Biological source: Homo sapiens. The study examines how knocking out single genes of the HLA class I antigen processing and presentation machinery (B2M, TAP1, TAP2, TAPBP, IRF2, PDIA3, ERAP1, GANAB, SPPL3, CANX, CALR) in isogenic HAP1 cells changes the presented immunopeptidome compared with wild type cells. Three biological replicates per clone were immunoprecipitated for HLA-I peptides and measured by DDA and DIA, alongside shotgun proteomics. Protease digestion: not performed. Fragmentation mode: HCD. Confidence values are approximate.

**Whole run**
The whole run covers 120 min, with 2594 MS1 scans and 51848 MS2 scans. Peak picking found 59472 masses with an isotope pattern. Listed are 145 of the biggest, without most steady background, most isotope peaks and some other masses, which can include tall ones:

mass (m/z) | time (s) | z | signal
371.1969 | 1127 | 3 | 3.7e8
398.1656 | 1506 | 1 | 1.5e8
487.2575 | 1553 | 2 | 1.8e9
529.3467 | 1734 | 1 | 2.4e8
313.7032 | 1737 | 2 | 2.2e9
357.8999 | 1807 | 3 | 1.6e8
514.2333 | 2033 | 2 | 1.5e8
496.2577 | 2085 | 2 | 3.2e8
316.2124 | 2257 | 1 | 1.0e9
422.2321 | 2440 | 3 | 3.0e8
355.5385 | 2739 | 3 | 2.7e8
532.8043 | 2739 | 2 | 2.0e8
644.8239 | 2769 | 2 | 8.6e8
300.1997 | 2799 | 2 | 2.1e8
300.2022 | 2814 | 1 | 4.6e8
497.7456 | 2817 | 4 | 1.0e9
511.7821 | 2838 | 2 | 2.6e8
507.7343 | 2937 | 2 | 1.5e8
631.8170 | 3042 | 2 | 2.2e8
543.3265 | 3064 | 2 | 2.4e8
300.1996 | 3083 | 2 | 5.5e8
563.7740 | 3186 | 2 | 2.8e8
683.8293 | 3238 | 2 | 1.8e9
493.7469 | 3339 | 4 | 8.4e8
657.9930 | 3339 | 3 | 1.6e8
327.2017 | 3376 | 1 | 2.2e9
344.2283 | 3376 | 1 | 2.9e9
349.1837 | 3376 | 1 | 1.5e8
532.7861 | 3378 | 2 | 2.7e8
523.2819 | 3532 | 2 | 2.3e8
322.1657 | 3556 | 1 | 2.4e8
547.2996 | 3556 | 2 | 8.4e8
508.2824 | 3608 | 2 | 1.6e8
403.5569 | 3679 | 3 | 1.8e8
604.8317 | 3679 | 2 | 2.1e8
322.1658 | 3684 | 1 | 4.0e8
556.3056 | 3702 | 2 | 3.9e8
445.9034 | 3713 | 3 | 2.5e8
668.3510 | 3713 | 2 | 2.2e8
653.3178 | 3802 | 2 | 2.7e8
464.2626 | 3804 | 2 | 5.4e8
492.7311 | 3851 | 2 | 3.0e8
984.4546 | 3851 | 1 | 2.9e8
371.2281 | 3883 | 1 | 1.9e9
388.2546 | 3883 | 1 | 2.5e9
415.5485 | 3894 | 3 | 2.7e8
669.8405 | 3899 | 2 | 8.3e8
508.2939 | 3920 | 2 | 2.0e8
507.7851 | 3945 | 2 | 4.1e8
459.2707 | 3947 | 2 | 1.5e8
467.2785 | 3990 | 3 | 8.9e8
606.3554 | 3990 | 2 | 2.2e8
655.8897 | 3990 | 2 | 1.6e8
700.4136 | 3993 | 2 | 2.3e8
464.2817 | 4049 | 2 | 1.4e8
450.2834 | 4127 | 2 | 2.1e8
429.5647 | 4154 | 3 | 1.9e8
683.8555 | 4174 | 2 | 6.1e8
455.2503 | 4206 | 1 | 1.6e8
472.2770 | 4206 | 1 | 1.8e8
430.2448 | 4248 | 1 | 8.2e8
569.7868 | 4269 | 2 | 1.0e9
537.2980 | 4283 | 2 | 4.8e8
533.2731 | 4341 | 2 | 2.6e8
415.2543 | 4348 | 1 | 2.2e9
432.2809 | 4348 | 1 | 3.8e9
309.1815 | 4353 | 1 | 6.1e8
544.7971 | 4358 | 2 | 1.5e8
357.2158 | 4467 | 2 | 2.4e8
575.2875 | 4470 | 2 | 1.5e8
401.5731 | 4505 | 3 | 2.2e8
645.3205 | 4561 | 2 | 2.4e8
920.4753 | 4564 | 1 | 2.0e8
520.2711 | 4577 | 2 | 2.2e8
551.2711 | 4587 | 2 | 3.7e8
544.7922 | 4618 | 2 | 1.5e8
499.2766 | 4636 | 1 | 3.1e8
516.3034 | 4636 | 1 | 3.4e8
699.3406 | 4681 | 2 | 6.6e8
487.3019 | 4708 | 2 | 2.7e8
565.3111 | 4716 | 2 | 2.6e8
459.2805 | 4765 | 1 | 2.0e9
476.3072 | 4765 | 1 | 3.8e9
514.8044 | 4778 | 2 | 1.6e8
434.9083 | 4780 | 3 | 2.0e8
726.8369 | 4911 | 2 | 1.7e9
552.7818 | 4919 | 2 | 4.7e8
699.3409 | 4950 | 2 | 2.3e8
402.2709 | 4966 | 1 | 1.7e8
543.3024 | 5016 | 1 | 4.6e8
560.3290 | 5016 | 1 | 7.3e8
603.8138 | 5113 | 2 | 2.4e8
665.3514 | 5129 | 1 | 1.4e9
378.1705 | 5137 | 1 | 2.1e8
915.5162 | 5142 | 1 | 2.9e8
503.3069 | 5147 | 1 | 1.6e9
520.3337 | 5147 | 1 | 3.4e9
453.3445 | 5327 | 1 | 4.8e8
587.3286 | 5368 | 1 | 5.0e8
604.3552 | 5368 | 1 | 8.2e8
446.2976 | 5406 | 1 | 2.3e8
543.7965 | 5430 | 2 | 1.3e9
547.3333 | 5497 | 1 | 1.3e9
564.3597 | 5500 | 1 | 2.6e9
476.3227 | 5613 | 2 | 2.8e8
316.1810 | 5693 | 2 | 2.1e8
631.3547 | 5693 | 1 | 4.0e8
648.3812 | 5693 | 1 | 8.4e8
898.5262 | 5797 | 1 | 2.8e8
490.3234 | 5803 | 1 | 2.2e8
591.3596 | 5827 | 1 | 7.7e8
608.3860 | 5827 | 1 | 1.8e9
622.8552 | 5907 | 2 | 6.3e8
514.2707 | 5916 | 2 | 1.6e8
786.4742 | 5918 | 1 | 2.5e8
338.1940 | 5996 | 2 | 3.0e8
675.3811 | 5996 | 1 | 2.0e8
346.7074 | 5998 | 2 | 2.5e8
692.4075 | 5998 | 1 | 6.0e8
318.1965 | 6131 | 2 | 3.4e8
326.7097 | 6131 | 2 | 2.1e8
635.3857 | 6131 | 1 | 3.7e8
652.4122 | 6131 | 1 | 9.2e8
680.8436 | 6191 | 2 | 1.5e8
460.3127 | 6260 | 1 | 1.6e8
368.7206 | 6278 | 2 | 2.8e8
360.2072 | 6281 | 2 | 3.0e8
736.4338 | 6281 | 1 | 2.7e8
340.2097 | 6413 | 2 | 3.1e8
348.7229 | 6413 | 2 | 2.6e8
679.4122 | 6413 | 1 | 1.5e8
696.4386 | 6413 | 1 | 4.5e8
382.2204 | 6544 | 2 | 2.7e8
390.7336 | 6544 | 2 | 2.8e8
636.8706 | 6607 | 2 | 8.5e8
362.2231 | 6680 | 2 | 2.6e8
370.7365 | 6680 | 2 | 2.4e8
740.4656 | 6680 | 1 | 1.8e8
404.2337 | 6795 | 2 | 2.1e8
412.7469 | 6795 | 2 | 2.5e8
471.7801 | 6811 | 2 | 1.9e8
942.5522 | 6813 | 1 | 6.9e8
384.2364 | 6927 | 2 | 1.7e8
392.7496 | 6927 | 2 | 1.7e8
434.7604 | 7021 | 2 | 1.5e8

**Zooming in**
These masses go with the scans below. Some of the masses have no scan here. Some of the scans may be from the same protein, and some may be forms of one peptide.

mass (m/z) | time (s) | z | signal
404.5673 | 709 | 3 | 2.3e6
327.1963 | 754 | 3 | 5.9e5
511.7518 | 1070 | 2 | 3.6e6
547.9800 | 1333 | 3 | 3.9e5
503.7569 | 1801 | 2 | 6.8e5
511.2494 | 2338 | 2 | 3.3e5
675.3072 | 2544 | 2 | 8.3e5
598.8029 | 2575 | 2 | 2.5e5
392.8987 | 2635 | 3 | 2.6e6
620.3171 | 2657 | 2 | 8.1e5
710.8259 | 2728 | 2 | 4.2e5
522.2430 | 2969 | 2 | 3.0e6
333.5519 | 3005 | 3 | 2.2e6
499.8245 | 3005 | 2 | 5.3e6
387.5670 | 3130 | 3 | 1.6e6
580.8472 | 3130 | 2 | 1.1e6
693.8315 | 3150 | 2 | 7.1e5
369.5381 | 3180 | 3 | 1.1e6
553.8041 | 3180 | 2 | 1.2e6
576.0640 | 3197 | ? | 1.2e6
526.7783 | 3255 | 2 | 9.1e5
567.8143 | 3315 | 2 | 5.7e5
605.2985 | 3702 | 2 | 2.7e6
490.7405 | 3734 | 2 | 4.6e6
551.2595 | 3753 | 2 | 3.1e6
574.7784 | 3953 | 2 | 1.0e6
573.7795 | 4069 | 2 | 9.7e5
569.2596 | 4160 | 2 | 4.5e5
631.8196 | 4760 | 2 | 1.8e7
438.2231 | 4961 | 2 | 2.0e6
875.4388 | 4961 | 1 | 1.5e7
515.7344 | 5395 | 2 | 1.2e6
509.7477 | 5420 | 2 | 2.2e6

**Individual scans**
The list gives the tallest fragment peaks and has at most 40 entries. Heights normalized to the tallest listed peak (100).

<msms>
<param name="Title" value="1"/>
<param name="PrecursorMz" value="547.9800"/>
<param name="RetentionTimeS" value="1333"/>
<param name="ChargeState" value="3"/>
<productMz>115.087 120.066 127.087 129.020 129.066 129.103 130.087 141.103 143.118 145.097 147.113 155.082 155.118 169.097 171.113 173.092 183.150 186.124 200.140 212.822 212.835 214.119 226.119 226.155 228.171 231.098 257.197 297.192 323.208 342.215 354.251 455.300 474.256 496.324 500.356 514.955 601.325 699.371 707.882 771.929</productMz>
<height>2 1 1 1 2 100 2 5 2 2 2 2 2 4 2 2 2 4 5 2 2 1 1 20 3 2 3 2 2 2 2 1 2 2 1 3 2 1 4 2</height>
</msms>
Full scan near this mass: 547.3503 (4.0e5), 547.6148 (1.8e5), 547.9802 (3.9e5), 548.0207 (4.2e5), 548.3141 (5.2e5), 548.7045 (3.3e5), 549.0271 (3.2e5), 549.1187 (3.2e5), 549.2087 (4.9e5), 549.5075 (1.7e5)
Top hit: VKNVKLNEDKPKET, 0.90
Peak assignments: 120.066: y1; 474.256: y4; 601.325: y10++; 707.882: y12++; 771.929: y13++; 514.955: y13+++; 228.171: b2; 342.215: b3; 231.098: y2-H2O; 699.371: y6-H2O

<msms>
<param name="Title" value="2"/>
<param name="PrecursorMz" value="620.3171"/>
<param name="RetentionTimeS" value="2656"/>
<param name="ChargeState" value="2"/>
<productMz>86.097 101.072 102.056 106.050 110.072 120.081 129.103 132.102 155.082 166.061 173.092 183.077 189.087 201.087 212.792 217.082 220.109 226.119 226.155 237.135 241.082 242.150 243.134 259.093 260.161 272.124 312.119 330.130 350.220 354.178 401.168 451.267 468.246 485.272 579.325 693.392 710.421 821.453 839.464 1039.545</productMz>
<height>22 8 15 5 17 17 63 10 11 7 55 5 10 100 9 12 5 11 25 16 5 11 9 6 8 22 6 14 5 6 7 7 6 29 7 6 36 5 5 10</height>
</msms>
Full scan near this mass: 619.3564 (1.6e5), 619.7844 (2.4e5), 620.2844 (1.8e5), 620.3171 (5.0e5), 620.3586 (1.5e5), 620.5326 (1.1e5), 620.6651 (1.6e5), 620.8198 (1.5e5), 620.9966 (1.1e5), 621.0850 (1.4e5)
Top hit: AEAEEPKPQQL, 0.99
Peak assignments: 132.102: y1; 260.161: y2; 485.272: y4; 710.421: y6; 839.464: y7; 1039.545: y9; 201.087: b2; 272.124: b3; 401.168: b4; 242.150: y2-H2O; 243.134: y2-NH3; 468.246: y4-NH3; 693.392: y6-NH3; 821.453: y7-H2O; 183.077: b2-H2O; 173.092: a2; 226.119: internal-PQ; 226.155: internal-PK; 241.082: internal-EE-H2O; 259.093: internal-EE; 312.119: internal-EAE-H2O; 330.130: internal-EAE; 354.178: internal-PQQ; 451.267: internal-PKPQ; 579.325: internal-PKPQQ; 86.097: Imm-L/I; 101.072: Imm-Q; 102.056: Imm-E

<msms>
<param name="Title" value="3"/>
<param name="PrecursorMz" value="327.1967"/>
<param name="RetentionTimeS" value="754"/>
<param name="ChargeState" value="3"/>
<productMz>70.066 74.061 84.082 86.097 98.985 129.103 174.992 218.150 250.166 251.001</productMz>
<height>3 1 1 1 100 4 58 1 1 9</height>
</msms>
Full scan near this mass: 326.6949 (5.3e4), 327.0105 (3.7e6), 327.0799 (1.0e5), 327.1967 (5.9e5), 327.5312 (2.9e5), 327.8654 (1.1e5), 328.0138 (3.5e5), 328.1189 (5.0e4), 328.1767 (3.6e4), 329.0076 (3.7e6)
Top hit: THKNPALKA, 0.90
Peak assignments: 218.150: y2; 250.166: y5++; 74.061: a1; 70.066: Imm-P; 84.082: Imm-K-NH3; 86.097: Imm-L/I

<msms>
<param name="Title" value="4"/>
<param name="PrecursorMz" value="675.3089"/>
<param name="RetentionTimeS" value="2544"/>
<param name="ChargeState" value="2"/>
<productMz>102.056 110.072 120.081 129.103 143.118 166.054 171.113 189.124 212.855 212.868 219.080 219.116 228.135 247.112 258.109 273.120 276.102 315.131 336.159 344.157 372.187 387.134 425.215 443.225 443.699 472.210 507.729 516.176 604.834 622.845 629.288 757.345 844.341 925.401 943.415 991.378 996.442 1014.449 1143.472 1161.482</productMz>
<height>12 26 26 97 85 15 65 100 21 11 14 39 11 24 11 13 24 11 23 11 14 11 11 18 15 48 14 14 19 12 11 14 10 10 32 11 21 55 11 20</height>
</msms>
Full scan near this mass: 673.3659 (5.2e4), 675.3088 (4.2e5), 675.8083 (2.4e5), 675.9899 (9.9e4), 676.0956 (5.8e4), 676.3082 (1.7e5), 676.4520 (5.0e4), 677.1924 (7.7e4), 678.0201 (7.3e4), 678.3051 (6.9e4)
Top hit: AVGGSAGEQEGAM(+15.99)VA, 0.99
Peak assignments: 189.124: y2; 336.159: y3; 171.113: b2; 228.135: b3; 372.187: b5; 443.225: b6; 629.288: b8; 757.345: b9; 943.415: b11; 1014.449: b12; 1161.482: b13; 425.215: b6-H2O; 925.401: b11-H2O; 996.442: b12-H2O; 1143.472: b13-H2O; 143.118: a2; 219.080: internal-AM(+15.99); 219.116: internal-M(+15.99)V-CO; 247.112: internal-M(+15.99)V; 258.109: internal-EQ; 273.120: internal-GGSA; 276.102: internal-GAM(+15.99); 315.131: internal-GEQ; 102.056: Imm-E

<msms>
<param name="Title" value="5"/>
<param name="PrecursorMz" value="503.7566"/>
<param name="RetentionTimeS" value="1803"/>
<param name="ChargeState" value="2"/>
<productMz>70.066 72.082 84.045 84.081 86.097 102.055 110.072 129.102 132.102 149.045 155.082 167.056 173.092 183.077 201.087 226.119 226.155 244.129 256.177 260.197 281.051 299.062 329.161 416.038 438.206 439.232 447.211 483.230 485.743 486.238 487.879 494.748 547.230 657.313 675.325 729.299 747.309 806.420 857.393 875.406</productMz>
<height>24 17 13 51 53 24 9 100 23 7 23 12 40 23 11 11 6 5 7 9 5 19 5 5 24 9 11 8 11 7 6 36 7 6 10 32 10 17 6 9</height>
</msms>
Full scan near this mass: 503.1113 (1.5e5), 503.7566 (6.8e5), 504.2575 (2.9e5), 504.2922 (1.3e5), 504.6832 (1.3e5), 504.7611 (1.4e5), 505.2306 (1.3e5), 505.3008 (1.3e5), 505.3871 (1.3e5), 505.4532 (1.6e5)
Top hit: EAGSRMDKL, 0.98
Peak assignments: 132.102: y1; 260.197: y2; 806.420: y7; 439.232: y8++; 201.087: b2; 747.309: b7; 875.406: b8; 438.206: b8++; 183.077: b2-H2O; 483.230: b5-H2O; 729.299: b7-H2O; 857.393: b8-H2O; 102.055: a1; 173.092: a2; 494.748: p-H2O++; 244.129: internal-DK; 84.045: Imm-E-H2O; 84.081: Imm-K-NH3; 86.097: Imm-L/I

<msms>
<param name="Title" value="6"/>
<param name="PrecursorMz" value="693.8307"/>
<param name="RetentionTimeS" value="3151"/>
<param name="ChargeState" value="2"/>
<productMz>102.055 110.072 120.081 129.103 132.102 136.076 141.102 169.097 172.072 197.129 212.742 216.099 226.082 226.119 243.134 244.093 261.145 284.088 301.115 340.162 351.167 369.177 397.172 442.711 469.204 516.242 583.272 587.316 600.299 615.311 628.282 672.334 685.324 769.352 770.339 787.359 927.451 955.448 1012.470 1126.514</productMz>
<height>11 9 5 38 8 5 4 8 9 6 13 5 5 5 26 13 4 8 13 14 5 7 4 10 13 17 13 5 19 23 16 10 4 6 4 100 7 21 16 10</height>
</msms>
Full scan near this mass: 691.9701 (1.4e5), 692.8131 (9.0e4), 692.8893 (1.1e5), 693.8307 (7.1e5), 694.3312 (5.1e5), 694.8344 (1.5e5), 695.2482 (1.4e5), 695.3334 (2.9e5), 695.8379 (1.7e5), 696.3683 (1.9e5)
Top hit: RETEVGDPAGNEL, 0.99
Peak assignments: 132.102: y1; 261.145: y2; 600.299: y6; 516.242: b4; 615.311: b5; 672.334: b6; 787.359: b7; 442.711: b8++; 955.448: b9; 1012.470: b10; 1126.514: b11; 628.282: b12++; 243.134: y2-H2O; 583.272: y6-NH3; 769.352: b7-H2O; 770.339: b7-NH3; 587.316: a5; 927.451: a9; 141.102: internal-PA-CO; 169.097: internal-PA; 172.072: internal-GN; 216.099: internal-NE-CO; 226.082: internal-NE-H2O; 226.119: internal-PAG; 244.093: internal-NE; 301.115: internal-GNE; 340.162: internal-PAGN; 369.177: internal-VGDP; 469.204: internal-PAGNE; 102.055: Imm-E

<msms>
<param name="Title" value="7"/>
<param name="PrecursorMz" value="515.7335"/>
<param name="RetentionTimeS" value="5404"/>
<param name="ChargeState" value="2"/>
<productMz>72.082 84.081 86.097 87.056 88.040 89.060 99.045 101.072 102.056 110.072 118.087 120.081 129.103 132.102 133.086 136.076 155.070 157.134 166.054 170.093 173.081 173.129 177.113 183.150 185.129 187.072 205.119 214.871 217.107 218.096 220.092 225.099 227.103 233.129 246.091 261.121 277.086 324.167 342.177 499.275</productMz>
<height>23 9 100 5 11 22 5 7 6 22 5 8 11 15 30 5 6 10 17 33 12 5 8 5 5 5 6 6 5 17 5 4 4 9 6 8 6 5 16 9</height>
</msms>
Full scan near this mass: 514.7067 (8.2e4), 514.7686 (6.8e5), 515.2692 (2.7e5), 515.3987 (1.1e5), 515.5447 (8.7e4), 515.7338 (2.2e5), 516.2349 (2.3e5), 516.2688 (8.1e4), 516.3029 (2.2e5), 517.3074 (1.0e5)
Top hit: GALPYFSEM(+15.99), 0.60; or other, 0.40
Peak assignments: 166.054: y1; 277.086: y2-H2O; 101.072: a2; 86.097: Imm-L/I; 102.056: Imm-E; 120.081: Imm-F; 136.076: Imm-Y

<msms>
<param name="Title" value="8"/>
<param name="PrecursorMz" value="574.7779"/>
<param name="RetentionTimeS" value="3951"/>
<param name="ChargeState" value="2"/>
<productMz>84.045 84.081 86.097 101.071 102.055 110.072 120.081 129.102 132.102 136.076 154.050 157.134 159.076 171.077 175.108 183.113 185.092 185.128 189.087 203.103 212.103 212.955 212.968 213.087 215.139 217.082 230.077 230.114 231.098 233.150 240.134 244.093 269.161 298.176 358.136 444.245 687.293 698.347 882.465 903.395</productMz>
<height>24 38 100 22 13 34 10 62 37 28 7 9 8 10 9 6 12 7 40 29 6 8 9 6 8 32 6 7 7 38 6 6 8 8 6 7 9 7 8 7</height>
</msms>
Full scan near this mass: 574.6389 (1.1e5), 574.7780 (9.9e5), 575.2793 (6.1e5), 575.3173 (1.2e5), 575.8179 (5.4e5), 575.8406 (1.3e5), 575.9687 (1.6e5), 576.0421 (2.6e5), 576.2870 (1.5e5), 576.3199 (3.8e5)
Top hit: SEQDNLQTTL, 0.90
Peak assignments: 132.102: y1; 233.150: y2; 217.082: b2; 687.293: b6; 215.139: y2-H2O; 444.245: y4-H2O; 189.087: a2; 358.136: internal-QDN; 84.045: Imm-E-H2O; 86.097: Imm-L/I; 101.071: Imm-Q; 102.055: Imm-E

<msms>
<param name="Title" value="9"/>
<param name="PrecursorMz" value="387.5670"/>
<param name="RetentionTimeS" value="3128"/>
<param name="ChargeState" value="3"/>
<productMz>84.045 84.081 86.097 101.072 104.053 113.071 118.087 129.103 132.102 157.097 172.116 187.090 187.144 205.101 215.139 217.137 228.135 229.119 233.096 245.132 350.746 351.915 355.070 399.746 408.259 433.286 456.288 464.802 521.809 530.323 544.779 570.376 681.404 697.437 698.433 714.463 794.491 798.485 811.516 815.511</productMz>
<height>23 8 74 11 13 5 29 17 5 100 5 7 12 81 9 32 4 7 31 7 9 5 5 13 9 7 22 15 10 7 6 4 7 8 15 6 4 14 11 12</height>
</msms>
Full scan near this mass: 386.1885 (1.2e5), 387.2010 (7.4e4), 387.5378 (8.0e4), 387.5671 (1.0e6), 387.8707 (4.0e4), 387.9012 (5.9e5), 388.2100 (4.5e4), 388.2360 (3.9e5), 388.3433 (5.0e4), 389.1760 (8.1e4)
Top hit: TMITKRLAQV, 0.99
Peak assignments: 118.087: y1; 714.463: y6; 815.511: y7; 408.259: y7++; 464.802: y8++; 530.323: y9++; 233.096: b2; 228.135: y2-H2O; 229.119: y2-NH3; 697.437: y6-NH3; 798.485: y7-NH3; 399.746: y7-NH3++; 456.288: y8-NH3++; 521.809: y9-NH3++; 205.101: a2; 187.144: internal-IT-CO; 215.139: internal-IT; 217.137: internal-MI-CO; 245.132: internal-MI; 84.045: Imm-Q-NH3; 84.081: Imm-K-NH3; 86.097: Imm-L/I; 101.072: Imm-Q; 104.053: Imm-M

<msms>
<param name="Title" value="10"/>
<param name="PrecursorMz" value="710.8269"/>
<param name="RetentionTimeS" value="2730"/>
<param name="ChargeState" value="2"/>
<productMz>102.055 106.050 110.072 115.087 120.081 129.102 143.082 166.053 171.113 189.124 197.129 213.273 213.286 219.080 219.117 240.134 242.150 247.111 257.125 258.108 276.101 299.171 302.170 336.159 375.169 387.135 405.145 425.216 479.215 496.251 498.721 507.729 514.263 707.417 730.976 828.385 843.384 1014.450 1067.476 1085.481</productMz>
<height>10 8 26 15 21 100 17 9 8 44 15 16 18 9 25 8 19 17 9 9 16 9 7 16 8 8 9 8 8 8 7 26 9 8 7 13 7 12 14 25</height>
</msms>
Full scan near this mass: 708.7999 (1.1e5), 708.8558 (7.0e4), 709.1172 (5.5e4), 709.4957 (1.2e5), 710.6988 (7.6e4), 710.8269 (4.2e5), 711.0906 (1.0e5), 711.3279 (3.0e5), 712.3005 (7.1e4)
Compared with scan 4, the neutral mass is about 71.04 Da heavier. The peaks in common include that scan's y2 and y3. Moved by the same mass: that scan's b2 to 242.150 (b3 here), b3 to 299.171 (b4 here), b6 to 514.263 (b7 here), b9 to 828.385 (b10 here), b11 to 1014.450 (b12 here).
Top hit: AAVGGSAGEQEGAM(+15.99)VA, 0.99
Peak assignments: 189.124: y2; 336.159: y3; 143.082: b2; 242.150: b3; 299.171: b4; 514.263: b7; 828.385: b10; 1014.450: b12; 1085.481: b13; 171.113: y2-H2O; 843.384: y9-CH4SO; 425.216: b6-H2O; 496.251: b7-H2O; 1067.476: b13-H2O; 115.087: a2; 258.108: internal-AGE; 276.101: internal-GAM(+15.99); 375.169: internal-GAM(+15.99)V; 405.145: internal-EGAM(+15.99); 102.055: Imm-E

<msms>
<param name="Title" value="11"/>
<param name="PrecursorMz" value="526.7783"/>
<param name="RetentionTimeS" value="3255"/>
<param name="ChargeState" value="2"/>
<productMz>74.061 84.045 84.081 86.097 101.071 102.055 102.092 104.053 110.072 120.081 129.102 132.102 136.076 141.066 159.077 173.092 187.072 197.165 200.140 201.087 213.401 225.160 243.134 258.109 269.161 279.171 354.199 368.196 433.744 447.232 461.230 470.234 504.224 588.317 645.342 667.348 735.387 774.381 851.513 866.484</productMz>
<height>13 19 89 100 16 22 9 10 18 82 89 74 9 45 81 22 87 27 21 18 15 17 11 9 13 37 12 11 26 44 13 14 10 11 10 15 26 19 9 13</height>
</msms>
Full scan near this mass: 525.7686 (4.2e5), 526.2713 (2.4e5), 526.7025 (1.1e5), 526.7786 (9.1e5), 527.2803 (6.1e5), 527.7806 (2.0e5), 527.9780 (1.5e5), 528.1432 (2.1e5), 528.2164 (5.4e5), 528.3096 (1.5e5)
Top hit: GEAKKMEFL, 0.99
Peak assignments: 132.102: y1; 279.171: y2; 667.348: y5; 866.484: y7; 433.744: y7++; 187.072: b2; 258.109: b3; 645.342: b6; 774.381: b7; 461.230: b8++; 368.196: b4-H2O; 159.077: a2; 173.092: internal-EA-CO; 200.140: internal-AK; 201.087: internal-EA; 84.045: Imm-E-H2O; 84.081: Imm-K-NH3; 86.097: Imm-L/I; 102.055: Imm-E; 104.053: Imm-M; 120.081: Imm-F

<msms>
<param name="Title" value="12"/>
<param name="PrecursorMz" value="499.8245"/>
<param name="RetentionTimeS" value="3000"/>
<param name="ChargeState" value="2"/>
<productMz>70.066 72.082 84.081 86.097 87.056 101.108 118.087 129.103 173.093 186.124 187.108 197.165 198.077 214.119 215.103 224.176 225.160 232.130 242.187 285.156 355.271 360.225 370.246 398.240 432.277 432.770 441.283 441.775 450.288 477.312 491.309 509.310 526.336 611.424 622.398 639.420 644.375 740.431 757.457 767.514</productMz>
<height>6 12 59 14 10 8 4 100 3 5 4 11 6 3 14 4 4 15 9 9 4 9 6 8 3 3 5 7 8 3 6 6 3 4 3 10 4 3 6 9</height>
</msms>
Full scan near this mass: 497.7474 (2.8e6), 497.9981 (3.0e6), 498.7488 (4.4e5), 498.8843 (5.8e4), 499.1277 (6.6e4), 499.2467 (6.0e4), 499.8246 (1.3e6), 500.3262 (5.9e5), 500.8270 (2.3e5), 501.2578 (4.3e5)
Top hit: KLLGNIKNV, 0.99
Peak assignments: 118.087: y1; 232.130: y2; 360.225: y3; 644.375: y6; 757.457: y7; 242.187: b2; 355.271: b3; 526.336: b5; 639.420: b6; 767.514: b7; 441.283: b8++; 214.119: y2-H2O; 215.103: y2-NH3; 740.431: y7-NH3; 224.176: b2-H2O; 225.160: b2-NH3; 509.310: b5-NH3; 622.398: b6-NH3; 432.277: b8-H2O++; 432.770: b8-NH3++; 101.108: a1; 611.424: a6; 491.309: p-NH3++; 285.156: internal-LGN; 398.240: internal-LLGN; 72.082: Imm-V; 84.081: Imm-K-NH3; 86.097: Imm-L/I; 87.056: Imm-N

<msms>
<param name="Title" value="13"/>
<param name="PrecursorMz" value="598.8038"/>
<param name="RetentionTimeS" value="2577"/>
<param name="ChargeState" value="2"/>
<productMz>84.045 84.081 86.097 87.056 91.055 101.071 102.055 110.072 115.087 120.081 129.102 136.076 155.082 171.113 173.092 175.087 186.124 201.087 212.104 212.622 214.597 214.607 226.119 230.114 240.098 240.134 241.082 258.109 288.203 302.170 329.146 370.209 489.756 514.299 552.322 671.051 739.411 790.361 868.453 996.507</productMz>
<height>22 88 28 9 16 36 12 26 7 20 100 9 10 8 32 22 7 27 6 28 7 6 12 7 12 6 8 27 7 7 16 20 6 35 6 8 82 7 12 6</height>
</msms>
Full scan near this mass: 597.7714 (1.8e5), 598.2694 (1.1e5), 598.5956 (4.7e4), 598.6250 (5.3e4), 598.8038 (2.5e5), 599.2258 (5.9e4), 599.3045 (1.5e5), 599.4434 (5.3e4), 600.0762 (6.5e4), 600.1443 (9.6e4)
Top hit: AEQEPQPERL, 0.99
Peak assignments: 288.203: y2; 514.299: y4; 739.411: y6; 370.209: y6++; 868.453: y7; 996.507: y8; 201.087: b2; 329.146: b3; 489.756: y8-H2O++; 173.092: a2; 84.045: Imm-E-H2O; 86.097: Imm-L/I; 101.071: Imm-Q; 102.055: Imm-E

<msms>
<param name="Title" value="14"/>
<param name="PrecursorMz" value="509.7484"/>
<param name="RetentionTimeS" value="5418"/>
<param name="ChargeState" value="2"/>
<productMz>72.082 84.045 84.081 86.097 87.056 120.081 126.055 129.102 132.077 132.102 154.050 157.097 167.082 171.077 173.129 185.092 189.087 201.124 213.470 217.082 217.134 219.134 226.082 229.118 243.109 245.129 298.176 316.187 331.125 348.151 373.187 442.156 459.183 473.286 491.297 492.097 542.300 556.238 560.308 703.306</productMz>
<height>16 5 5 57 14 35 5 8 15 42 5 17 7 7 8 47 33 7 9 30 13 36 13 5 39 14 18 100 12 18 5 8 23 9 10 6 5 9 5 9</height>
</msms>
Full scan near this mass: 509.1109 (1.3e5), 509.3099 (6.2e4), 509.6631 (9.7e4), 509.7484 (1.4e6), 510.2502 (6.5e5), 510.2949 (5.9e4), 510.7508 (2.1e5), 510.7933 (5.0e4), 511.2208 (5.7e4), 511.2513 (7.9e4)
Top hit: SENQPFPSL, 0.99
Peak assignments: 132.102: y1; 219.134: y2; 316.187: y3; 560.308: y5; 217.082: b2; 331.125: b3; 459.183: b4; 556.238: b5; 703.306: b6; 201.124: y2-H2O; 298.176: y3-H2O; 542.300: y5-H2O; 442.156: b4-NH3; 189.087: a2; 157.097: internal-PS-CO; 167.082: internal-PS-H2O; 185.092: internal-PS; 217.134: internal-PF-CO; 243.109: internal-NQ; 245.129: internal-PF; 373.187: internal-QPF; 84.045: Imm-E-H2O; 86.097: Imm-L/I; 87.056: Imm-N; 120.081: Imm-F

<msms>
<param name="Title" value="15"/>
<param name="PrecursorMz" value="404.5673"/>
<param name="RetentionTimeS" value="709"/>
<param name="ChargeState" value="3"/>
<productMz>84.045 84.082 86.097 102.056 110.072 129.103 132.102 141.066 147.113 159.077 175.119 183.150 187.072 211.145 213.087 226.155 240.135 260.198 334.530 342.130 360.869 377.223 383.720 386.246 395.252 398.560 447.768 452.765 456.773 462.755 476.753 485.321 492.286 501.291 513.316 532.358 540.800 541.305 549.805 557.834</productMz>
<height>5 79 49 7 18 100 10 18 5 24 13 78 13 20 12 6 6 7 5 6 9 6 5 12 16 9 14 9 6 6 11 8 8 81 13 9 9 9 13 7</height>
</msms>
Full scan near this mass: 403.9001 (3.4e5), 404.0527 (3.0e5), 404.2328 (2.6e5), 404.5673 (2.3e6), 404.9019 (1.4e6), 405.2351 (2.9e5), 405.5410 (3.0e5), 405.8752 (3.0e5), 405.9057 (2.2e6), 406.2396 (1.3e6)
Top hit: GELRSKSGHKL, 0.99
Peak assignments: 132.102: y1; 260.198: y2; 541.305: y5; 456.773: y8++; 513.316: y9++; 187.072: b2; 476.753: b9++; 540.800: b10++; 447.768: y8-H2O++; 159.077: a2; 398.560: p-H2O+++; 485.321: internal-LRSK; 84.045: Imm-E-H2O; 84.082: Imm-K-NH3; 86.097: Imm-L/I; 102.056: Imm-E; 110.072: Imm-H

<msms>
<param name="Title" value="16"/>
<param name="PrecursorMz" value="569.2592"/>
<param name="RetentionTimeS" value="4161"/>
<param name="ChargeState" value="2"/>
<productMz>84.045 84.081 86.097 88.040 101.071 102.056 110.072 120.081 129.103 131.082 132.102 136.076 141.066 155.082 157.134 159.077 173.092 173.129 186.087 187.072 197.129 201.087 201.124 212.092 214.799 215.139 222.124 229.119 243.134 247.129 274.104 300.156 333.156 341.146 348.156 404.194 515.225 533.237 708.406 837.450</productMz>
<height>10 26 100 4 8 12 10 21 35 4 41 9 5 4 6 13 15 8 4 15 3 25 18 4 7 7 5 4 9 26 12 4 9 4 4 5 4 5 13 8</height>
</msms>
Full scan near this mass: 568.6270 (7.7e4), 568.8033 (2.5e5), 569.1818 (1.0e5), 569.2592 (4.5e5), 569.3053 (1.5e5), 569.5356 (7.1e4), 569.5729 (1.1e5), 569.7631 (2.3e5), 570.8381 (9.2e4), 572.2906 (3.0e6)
Top hit: AEFGQAESADI, 0.90
Peak assignments: 132.102: y1; 247.129: y2; 201.087: b2; 348.156: b3; 533.237: b5; 229.119: y2-H2O; 300.156: y3-H2O; 515.225: b5-H2O; 173.092: a2; 131.082: internal-SA-CO; 141.066: internal-SA-H2O; 159.077: internal-SA; 186.087: internal-GQ; 187.072: internal-AD; 274.104: internal-SAD; 333.156: internal-FGQ; 404.194: internal-FGQA; 84.045: Imm-E-H2O; 86.097: Imm-L/I; 88.040: Imm-D; 101.071: Imm-Q; 102.056: Imm-E; 120.081: Imm-F

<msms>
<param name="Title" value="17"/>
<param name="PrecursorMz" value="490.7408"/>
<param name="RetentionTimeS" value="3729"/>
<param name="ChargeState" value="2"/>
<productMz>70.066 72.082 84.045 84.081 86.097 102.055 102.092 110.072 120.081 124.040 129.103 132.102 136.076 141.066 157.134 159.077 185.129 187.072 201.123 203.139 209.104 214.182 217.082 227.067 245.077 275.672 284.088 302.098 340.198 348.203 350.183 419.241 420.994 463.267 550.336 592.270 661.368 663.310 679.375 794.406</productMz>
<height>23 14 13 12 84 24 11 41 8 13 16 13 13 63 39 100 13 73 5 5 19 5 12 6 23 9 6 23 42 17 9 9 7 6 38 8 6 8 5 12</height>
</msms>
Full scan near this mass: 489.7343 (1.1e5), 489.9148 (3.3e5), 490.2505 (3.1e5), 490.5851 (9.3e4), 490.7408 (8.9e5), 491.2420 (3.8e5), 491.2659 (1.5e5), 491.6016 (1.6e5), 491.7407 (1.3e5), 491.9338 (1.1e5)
Top hit: GEDEPLHAL, 0.99
Peak assignments: 132.102: y1; 203.139: y2; 340.198: y3; 550.336: y5; 275.672: y5++; 679.375: y6; 794.406: y7; 187.072: b2; 302.098: b3; 185.129: y2-H2O; 661.368: y6-H2O; 284.088: b3-H2O; 159.077: a2; 209.104: internal-HA; 217.082: internal-ED-CO; 227.067: internal-ED-H2O; 245.077: internal-ED; 348.203: internal-PLH; 419.241: internal-PLHA; 70.066: Imm-P; 84.045: Imm-E-H2O; 86.097: Imm-L/I; 102.055: Imm-E; 110.072: Imm-H

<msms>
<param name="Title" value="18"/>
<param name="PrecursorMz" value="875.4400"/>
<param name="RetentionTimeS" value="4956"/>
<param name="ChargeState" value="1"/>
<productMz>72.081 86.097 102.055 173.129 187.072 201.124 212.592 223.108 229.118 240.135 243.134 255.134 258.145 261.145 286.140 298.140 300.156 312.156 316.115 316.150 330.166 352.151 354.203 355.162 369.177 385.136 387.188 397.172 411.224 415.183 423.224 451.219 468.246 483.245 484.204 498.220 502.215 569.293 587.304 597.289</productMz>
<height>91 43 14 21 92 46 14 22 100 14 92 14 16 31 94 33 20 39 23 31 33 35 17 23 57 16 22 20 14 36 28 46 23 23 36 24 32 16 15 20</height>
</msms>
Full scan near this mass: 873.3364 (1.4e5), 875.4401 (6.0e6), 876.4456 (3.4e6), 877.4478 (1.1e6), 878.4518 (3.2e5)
Top hit: GEVESIEL, 0.90
Peak assignments: 261.145: y2; 187.072: b2; 286.140: b3; 415.183: b4; 502.215: b5; 243.134: y2-H2O; 397.172: b4-H2O; 484.204: b5-H2O; 597.289: b6-H2O; 258.145: a3; 387.188: a4; 298.140: internal-VES-H2O; 312.156: internal-ESI-H2O; 316.150: internal-VES; 330.166: internal-ESI; 72.081: Imm-V; 86.097: Imm-L/I; 102.055: Imm-E

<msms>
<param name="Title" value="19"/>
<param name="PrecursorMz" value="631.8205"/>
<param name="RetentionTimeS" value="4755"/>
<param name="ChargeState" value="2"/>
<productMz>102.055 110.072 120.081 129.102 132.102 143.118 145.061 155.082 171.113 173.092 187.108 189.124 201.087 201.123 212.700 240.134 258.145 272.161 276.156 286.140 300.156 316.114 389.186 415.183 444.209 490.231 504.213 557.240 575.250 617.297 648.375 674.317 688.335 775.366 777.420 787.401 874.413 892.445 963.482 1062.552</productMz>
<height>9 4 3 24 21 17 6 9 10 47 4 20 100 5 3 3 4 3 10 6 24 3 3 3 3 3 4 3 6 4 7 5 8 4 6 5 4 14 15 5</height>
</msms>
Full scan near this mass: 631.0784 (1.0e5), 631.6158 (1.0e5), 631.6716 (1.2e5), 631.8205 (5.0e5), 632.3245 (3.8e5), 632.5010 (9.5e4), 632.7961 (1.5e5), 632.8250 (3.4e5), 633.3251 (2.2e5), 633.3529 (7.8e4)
Top hit: AEVADEKMLSGL, 0.99
Peak assignments: 132.102: y1; 189.124: y2; 276.156: y3; 648.375: y6; 777.420: y7; 892.445: y8; 963.482: y9; 1062.552: y10; 201.087: b2; 300.156: b3; 171.113: y2-H2O; 258.145: y3-H2O; 173.092: a2; 272.161: a3; 145.061: internal-SG; 201.123: internal-LS; 286.140: internal-VAD; 316.114: internal-ADE; 389.186: internal-EKM; 415.183: internal-EVAD; 444.209: internal-ADEK; 504.213: internal-DEKM; 102.055: Imm-E

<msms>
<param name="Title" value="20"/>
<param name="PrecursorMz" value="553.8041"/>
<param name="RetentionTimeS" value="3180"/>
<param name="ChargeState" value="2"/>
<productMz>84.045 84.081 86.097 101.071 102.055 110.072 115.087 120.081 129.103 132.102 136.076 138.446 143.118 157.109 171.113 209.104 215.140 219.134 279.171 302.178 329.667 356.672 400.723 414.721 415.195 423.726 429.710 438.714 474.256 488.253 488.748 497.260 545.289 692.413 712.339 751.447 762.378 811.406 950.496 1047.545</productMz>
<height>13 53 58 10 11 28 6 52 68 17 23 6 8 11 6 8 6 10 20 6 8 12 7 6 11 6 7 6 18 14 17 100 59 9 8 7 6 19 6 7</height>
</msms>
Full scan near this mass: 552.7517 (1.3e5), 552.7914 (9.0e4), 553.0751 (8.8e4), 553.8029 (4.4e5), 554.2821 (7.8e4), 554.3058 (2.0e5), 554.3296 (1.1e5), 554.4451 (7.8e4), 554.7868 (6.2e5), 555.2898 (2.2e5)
Top hit: REESRAVFL, 0.98
Peak assignments: 132.102: y1; 279.171: y2; 692.413: y6; 950.496: y8; 415.195: b3; 329.667: b5++; 414.721: b7++; 488.253: b8++; 712.339: b6-NH3; 356.672: b6-NH3++; 811.406: b7-NH3; 545.289: p-NH3++; 84.045: Imm-E-H2O; 86.097: Imm-L/I; 102.055: Imm-E; 120.081: Imm-F

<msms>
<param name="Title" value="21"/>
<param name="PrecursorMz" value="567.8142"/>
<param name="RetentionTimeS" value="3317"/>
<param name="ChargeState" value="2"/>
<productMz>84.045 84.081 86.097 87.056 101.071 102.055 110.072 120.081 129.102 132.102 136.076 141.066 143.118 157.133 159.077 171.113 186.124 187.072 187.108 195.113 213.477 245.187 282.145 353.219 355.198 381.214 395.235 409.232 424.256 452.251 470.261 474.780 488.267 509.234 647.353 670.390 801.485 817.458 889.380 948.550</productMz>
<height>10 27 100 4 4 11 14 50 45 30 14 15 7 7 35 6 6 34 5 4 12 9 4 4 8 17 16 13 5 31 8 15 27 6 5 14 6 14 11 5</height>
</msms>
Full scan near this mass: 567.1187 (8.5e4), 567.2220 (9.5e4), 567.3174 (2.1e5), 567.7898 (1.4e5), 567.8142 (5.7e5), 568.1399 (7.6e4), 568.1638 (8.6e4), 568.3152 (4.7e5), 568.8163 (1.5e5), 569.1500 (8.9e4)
Top hit: GEFGKKADGLL, 0.99
Peak assignments: 132.102: y1; 245.187: y2; 801.485: y8; 948.550: y9; 474.780: y9++; 187.072: b2; 647.353: b6; 470.261: y5-H2O; 159.077: a2; 143.118: internal-GL-CO; 171.113: internal-GL; 186.124: internal-GK; 84.045: Imm-E-H2O; 84.081: Imm-K-NH3; 86.097: Imm-L/I; 102.055: Imm-E; 120.081: Imm-F

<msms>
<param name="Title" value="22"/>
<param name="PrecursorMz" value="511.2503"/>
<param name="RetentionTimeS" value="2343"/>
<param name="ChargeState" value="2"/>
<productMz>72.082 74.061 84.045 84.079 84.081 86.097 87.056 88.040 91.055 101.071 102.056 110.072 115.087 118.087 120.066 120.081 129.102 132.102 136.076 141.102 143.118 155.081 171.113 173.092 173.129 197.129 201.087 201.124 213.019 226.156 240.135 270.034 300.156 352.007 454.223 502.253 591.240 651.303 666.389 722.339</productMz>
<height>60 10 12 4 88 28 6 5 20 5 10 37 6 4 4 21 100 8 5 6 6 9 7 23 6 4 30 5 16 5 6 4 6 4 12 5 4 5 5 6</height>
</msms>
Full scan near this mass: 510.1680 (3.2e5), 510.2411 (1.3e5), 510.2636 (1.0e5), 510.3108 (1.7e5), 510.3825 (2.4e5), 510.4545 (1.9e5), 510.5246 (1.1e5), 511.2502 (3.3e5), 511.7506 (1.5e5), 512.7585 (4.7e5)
Relative to scan 19, this peptide measures about 241.14 Da lighter. The peaks in common include scan 19's b2, b3 and y1. Moved by the same mass: that scan's y8 to 651.303 (y5 here), y9 to 722.339 (y6 here).
Top hit: AEVADEKM(+15.99)L, 0.99
Peak assignments: 132.102: y1; 651.303: y5; 722.339: y6; 201.087: b2; 300.156: b3; 173.092: a2; 72.082: Imm-V; 84.045: Imm-E-H2O; 84.081: Imm-K-NH3; 86.097: Imm-L/I; 88.040: Imm-D; 102.056: Imm-E

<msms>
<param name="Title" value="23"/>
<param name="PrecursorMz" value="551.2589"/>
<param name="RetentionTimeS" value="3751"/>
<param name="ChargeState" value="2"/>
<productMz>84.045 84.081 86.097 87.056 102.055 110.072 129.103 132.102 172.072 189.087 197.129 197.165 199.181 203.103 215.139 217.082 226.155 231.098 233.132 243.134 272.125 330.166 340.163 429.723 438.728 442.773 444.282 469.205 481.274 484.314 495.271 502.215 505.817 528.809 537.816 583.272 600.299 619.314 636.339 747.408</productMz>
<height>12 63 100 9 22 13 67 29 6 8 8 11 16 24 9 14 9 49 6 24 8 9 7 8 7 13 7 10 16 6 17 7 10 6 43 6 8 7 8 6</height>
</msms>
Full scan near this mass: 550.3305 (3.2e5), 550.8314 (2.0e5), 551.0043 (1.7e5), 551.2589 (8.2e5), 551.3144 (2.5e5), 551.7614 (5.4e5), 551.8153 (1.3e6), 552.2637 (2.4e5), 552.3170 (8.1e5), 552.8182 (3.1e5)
Compared with scan 6, the neutral mass is about 285.14 Da lighter. The peaks in common include scan 6's y1 and y6. Shifted by that mass: that scan's b4 to 231.098 (b2 here), b5 to 330.166 (b3 here), b7 to 502.215 (b5 here).
Top hit: TEVGDPAGNEL, 0.90
Peak assignments: 132.102: y1; 600.299: y6; 231.098: b2; 330.166: b3; 502.215: b5; 243.134: y2-H2O; 583.272: y6-NH3; 203.103: a2; 272.125: internal-VGD; 340.163: internal-PAGN; 469.205: internal-PAGNE; 84.045: Imm-E-H2O; 86.097: Imm-L/I; 87.056: Imm-N; 102.055: Imm-E

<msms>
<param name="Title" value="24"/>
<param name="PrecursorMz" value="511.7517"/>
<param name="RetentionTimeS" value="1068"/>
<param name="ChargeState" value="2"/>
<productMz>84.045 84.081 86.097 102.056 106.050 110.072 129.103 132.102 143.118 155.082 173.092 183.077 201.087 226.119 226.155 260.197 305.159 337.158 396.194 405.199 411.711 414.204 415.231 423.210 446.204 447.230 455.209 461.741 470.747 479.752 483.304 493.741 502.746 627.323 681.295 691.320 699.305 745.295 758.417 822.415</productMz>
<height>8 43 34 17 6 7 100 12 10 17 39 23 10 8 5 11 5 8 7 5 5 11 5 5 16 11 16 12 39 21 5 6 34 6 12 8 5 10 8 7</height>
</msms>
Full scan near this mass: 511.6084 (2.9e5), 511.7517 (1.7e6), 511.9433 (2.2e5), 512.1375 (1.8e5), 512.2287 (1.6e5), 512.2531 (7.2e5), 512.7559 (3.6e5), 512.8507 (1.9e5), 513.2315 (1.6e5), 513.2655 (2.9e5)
Compared with scan 5, the neutral mass is about 15.99 Da heavier. Recurring here: that scan's b2, y1 and y2. Moved by the same mass, divided by the ion's charge: that scan's b8++ to 446.204, y7 to 822.415, y8++ to 447.230.
Top hit: EAGSRM(+15.99)DKL, 0.99
Peak assignments: 132.102: y1; 260.197: y2; 822.415: y7; 411.711: y7++; 447.230: y8++; 201.087: b2; 446.204: b8++; 758.417: y7-CH4SO; 415.231: y8-CH4SO++; 183.077: b2-H2O; 699.305: b7-CH4SO; 745.295: b7-H2O; 102.056: a1; 173.092: a2; 479.752: p-CH4SO++; 502.746: p-H2O++; 84.045: Imm-E-H2O; 84.081: Imm-K-NH3; 86.097: Imm-L/I

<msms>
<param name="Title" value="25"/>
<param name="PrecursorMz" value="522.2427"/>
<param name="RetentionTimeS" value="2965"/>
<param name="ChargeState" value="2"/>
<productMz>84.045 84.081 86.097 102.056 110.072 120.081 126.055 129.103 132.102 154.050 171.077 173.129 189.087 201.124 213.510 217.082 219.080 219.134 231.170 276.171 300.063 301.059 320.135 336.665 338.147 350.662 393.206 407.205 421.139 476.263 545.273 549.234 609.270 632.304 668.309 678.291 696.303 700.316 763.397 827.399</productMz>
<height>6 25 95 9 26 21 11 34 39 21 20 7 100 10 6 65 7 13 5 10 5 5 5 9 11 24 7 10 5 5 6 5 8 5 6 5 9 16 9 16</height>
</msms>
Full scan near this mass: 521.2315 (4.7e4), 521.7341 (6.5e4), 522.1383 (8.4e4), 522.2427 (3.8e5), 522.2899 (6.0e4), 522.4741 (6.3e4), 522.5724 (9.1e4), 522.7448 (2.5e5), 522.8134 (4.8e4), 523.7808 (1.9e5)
Top hit: SEFKAM(+15.99)DSI, 0.90
Peak assignments: 132.102: y1; 219.134: y2; 827.399: y7; 217.082: b2; 201.124: y2-H2O; 763.397: y7-CH4SO; 545.273: b5-H2O; 189.087: a2; 219.080: internal-AM(+15.99); 276.171: internal-FK; 421.139: internal-AM(+15.99)DS; 84.045: Imm-E-H2O; 84.081: Imm-K-NH3; 86.097: Imm-L/I; 102.056: Imm-E; 120.081: Imm-F

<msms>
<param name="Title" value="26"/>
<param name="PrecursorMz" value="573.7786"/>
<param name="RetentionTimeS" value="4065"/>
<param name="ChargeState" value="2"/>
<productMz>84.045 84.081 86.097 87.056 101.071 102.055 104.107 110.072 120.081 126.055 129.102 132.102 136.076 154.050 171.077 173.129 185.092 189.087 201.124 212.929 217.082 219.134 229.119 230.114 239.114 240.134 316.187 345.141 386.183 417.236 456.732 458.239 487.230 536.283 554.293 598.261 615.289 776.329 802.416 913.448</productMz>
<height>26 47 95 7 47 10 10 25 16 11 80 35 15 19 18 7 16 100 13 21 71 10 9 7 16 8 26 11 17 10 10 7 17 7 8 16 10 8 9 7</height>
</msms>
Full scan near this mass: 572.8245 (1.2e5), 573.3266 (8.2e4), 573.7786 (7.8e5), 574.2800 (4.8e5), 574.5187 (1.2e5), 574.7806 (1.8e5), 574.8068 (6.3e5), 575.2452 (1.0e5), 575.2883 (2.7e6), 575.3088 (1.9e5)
Top hit: SEQTFHTPSL, 0.98
Peak assignments: 132.102: y1; 219.134: y2; 316.187: y3; 417.236: y4; 554.293: y5; 802.416: y7; 217.082: b2; 345.141: b3; 201.124: y2-H2O; 536.283: y5-H2O; 913.448: y8-NH3; 456.732: y8-H2O++; 189.087: a2; 185.092: internal-PS; 230.114: internal-QT; 239.114: internal-HT; 386.183: internal-TFH; 487.230: internal-TFHT; 84.045: Imm-E-H2O; 86.097: Imm-L/I; 101.071: Imm-Q; 102.055: Imm-E; 110.072: Imm-H; 120.081: Imm-F

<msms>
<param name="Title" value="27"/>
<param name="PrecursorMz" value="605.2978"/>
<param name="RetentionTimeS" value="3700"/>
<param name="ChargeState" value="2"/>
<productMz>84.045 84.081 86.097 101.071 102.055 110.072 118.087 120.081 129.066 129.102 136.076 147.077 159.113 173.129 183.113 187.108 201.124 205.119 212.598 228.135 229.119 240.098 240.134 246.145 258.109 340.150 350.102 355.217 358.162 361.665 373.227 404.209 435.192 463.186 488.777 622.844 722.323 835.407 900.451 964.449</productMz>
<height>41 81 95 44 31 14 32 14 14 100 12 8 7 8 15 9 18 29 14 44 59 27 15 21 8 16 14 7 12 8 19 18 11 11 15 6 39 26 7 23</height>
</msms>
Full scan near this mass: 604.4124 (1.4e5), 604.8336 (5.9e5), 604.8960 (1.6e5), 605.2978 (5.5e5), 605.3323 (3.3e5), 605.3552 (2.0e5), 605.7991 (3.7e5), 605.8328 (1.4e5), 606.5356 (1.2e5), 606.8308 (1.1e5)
Top hit: KMISM(+15.99)DIEQV, 0.98
Peak assignments: 118.087: y1; 246.145: y2; 373.227: b3; 722.323: b6; 361.665: b6++; 835.407: b7; 964.449: b8; 228.135: y2-H2O; 229.119: y2-NH3; 358.162: y3-NH3; 355.217: b3-H2O; 900.451: b8-CH4SO; 350.102: internal-SM(+15.99)D; 463.186: internal-ISM(+15.99)D; 84.045: Imm-E-H2O; 84.081: Imm-K-NH3; 86.097: Imm-L/I; 101.071: Imm-Q; 102.055: Imm-E

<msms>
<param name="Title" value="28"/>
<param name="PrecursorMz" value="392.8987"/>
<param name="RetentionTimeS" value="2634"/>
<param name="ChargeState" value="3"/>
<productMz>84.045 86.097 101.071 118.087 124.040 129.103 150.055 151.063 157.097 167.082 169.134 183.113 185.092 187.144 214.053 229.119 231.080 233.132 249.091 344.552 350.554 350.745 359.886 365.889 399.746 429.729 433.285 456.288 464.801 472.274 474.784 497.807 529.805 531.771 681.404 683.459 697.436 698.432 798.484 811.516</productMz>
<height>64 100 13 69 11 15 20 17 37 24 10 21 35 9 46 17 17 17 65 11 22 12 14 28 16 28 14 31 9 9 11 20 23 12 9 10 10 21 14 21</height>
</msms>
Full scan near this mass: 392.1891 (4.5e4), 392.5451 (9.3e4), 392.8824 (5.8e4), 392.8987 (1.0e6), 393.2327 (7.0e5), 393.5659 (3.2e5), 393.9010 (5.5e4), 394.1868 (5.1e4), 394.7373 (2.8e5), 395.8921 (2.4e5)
Compared with scan 9, the neutral mass is about 16.00 Da heavier. Shared peaks include scan 9's y1 and y8++. Moved by the same mass: scan 9's b2 to 249.091.
Top hit: TM(+15.99)ITKRLAQV, 0.60; or other, 0.40
Peak assignments: 118.087: y1; 464.801: y8++; 249.091: b2; 229.119: y2-NH3; 697.436: y6-NH3; 798.484: y7-NH3; 399.746: y7-NH3++; 456.288: y8-NH3++; 529.805: y9-NH3++; 185.092: b2-CH4SO; 231.080: b2-H2O; 84.045: Imm-Q-NH3; 86.097: Imm-L/I; 101.071: Imm-Q

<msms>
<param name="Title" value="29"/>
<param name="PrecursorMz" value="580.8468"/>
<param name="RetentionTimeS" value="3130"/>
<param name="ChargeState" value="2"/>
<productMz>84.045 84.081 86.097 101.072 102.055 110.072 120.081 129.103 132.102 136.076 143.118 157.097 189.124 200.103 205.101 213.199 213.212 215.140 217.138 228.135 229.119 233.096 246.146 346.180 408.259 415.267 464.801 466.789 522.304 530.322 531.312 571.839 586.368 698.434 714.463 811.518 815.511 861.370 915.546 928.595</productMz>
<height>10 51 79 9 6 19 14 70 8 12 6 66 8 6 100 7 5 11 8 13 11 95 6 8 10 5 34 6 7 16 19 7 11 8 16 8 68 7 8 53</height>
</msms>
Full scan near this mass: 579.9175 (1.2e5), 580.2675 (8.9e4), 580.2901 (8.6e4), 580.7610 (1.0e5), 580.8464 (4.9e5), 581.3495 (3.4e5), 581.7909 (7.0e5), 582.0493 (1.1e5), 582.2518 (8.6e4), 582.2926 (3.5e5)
The same neutral mass as scan 9, in a different charge state and at about the same time. The peaks in common include that scan's b2, y6, y7, y7++, y8++ and y9++.
Top hit: TMITKRLAQV, 0.99
Peak assignments: 246.146: y2; 586.368: y5; 714.463: y6; 815.511: y7; 408.259: y7++; 928.595: y8; 464.801: y8++; 530.322: y9++; 233.096: b2; 346.180: b3; 915.546: b8; 522.304: b9++; 228.135: y2-H2O; 229.119: y2-NH3; 205.101: a2; 571.839: p-H2O++; 200.103: internal-AQ; 215.140: internal-IT; 84.045: Imm-Q-NH3; 84.081: Imm-K-NH3; 86.097: Imm-L/I; 101.072: Imm-Q

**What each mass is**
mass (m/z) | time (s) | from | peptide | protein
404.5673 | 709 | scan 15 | GELRSKSGHKL | NET1
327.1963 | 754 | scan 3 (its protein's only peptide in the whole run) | THKNPALKA | CAP1 (rests on one peptide)
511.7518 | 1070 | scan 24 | EAGSRM(+15.99)DKL | CTNNA1 (or a close relative)
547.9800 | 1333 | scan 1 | VKNVKLNEDKPKET | FKBP3
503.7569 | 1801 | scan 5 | EAGSRMDKL | CTNNA1 (or a close relative)
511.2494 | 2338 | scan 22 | AEVADEKM(+15.99)L | NCAPH
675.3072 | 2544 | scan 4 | AVGGSAGEQEGAM(+15.99)VA | HNRNPD
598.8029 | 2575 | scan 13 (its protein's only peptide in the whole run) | AEQEPQPERL | MOCS3 (rests on one peptide)
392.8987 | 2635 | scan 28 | TM(+15.99)ITKRLAQV (uncertain) | EMC1, if the peptide is right
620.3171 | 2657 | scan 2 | AEAEEPKPQQL | SETD1A
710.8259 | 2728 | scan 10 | AAVGGSAGEQEGAM(+15.99)VA | HNRNPD
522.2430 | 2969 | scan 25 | SEFKAM(+15.99)DSI | CTNNA1
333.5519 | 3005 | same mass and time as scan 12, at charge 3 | KLLGNIKNV | FKBP3
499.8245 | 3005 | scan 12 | KLLGNIKNV | FKBP3
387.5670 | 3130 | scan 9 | TMITKRLAQV | EMC1
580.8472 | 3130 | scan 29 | TMITKRLAQV | EMC1
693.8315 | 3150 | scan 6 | RETEVGDPAGNEL | DUS3L
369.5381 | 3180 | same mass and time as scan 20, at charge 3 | REESRAVFL | PPP2R3C
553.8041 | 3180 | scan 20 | REESRAVFL | PPP2R3C
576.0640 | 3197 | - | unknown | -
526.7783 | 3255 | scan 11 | GEAKKMEFL | INTS11
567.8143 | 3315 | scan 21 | GEFGKKADGLL | EMC1
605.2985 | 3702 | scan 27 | KMISM(+15.99)DIEQV | HMGCR
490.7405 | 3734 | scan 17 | GEDEPLHAL | SF1
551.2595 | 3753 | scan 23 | TEVGDPAGNEL | DUS3L
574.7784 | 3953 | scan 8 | SEQDNLQTTL | XPC
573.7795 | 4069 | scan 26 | SEQTFHTPSL | TOX3
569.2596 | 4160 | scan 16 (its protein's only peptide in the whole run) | AEFGQAESADI | PSMD4 (rests on one peptide)
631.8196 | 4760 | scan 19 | AEVADEKMLSGL | NCAPH
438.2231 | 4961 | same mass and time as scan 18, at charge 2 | GEVESIEL | HNRNPD
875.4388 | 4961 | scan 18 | GEVESIEL | HNRNPD
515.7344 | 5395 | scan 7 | GALPYFSEM(+15.99) (uncertain) | INTS11, if the peptide is right
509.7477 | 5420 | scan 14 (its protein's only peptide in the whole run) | SENQPFPSL | GPCPD1 (rests on one peptide)

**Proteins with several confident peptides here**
- Scans 1 and 12: 2 peptides of Peptidyl-prolyl cis-trans isomerase FKBP3 (FKBP3, Q00688). These scans cover residues 42-50 and 85-98 of its 224 residues.
- Scans 4, 10 and 18: 3 peptides of Heterogeneous nuclear ribonucleoprotein D0 (HNRNPD, Q14103). These scans cover residues 17-32 and 206-213 of its 355 residues.
- Scans 5, 24 and 25: 2 peptides of Catenin alpha-1 (CTNNA1, P35221). These scans cover residues 751-759 and 898-906 of its 906 residues. 1 of the peptides could also come from a close relative.
- Scans 6 and 23: 2 peptides of tRNA-dihydrouridine(47) synthase [NAD(P)(+)]-like (DUS3L, Q96G46). These scans cover residues 55-67 of its 650 residues.
- Scans 9, 21 and 29: 2 peptides of ER membrane protein complex subunit 1 (EMC1, Q8N766). These scans cover residues 471-481 and 976-985 of its 993 residues. Scan 28 may belong here too.
- Scans 19 and 22: 2 peptides of Condensin complex subunit 2 (NCAPH, Q15003). These scans cover residues 679-690 of its 741 residues.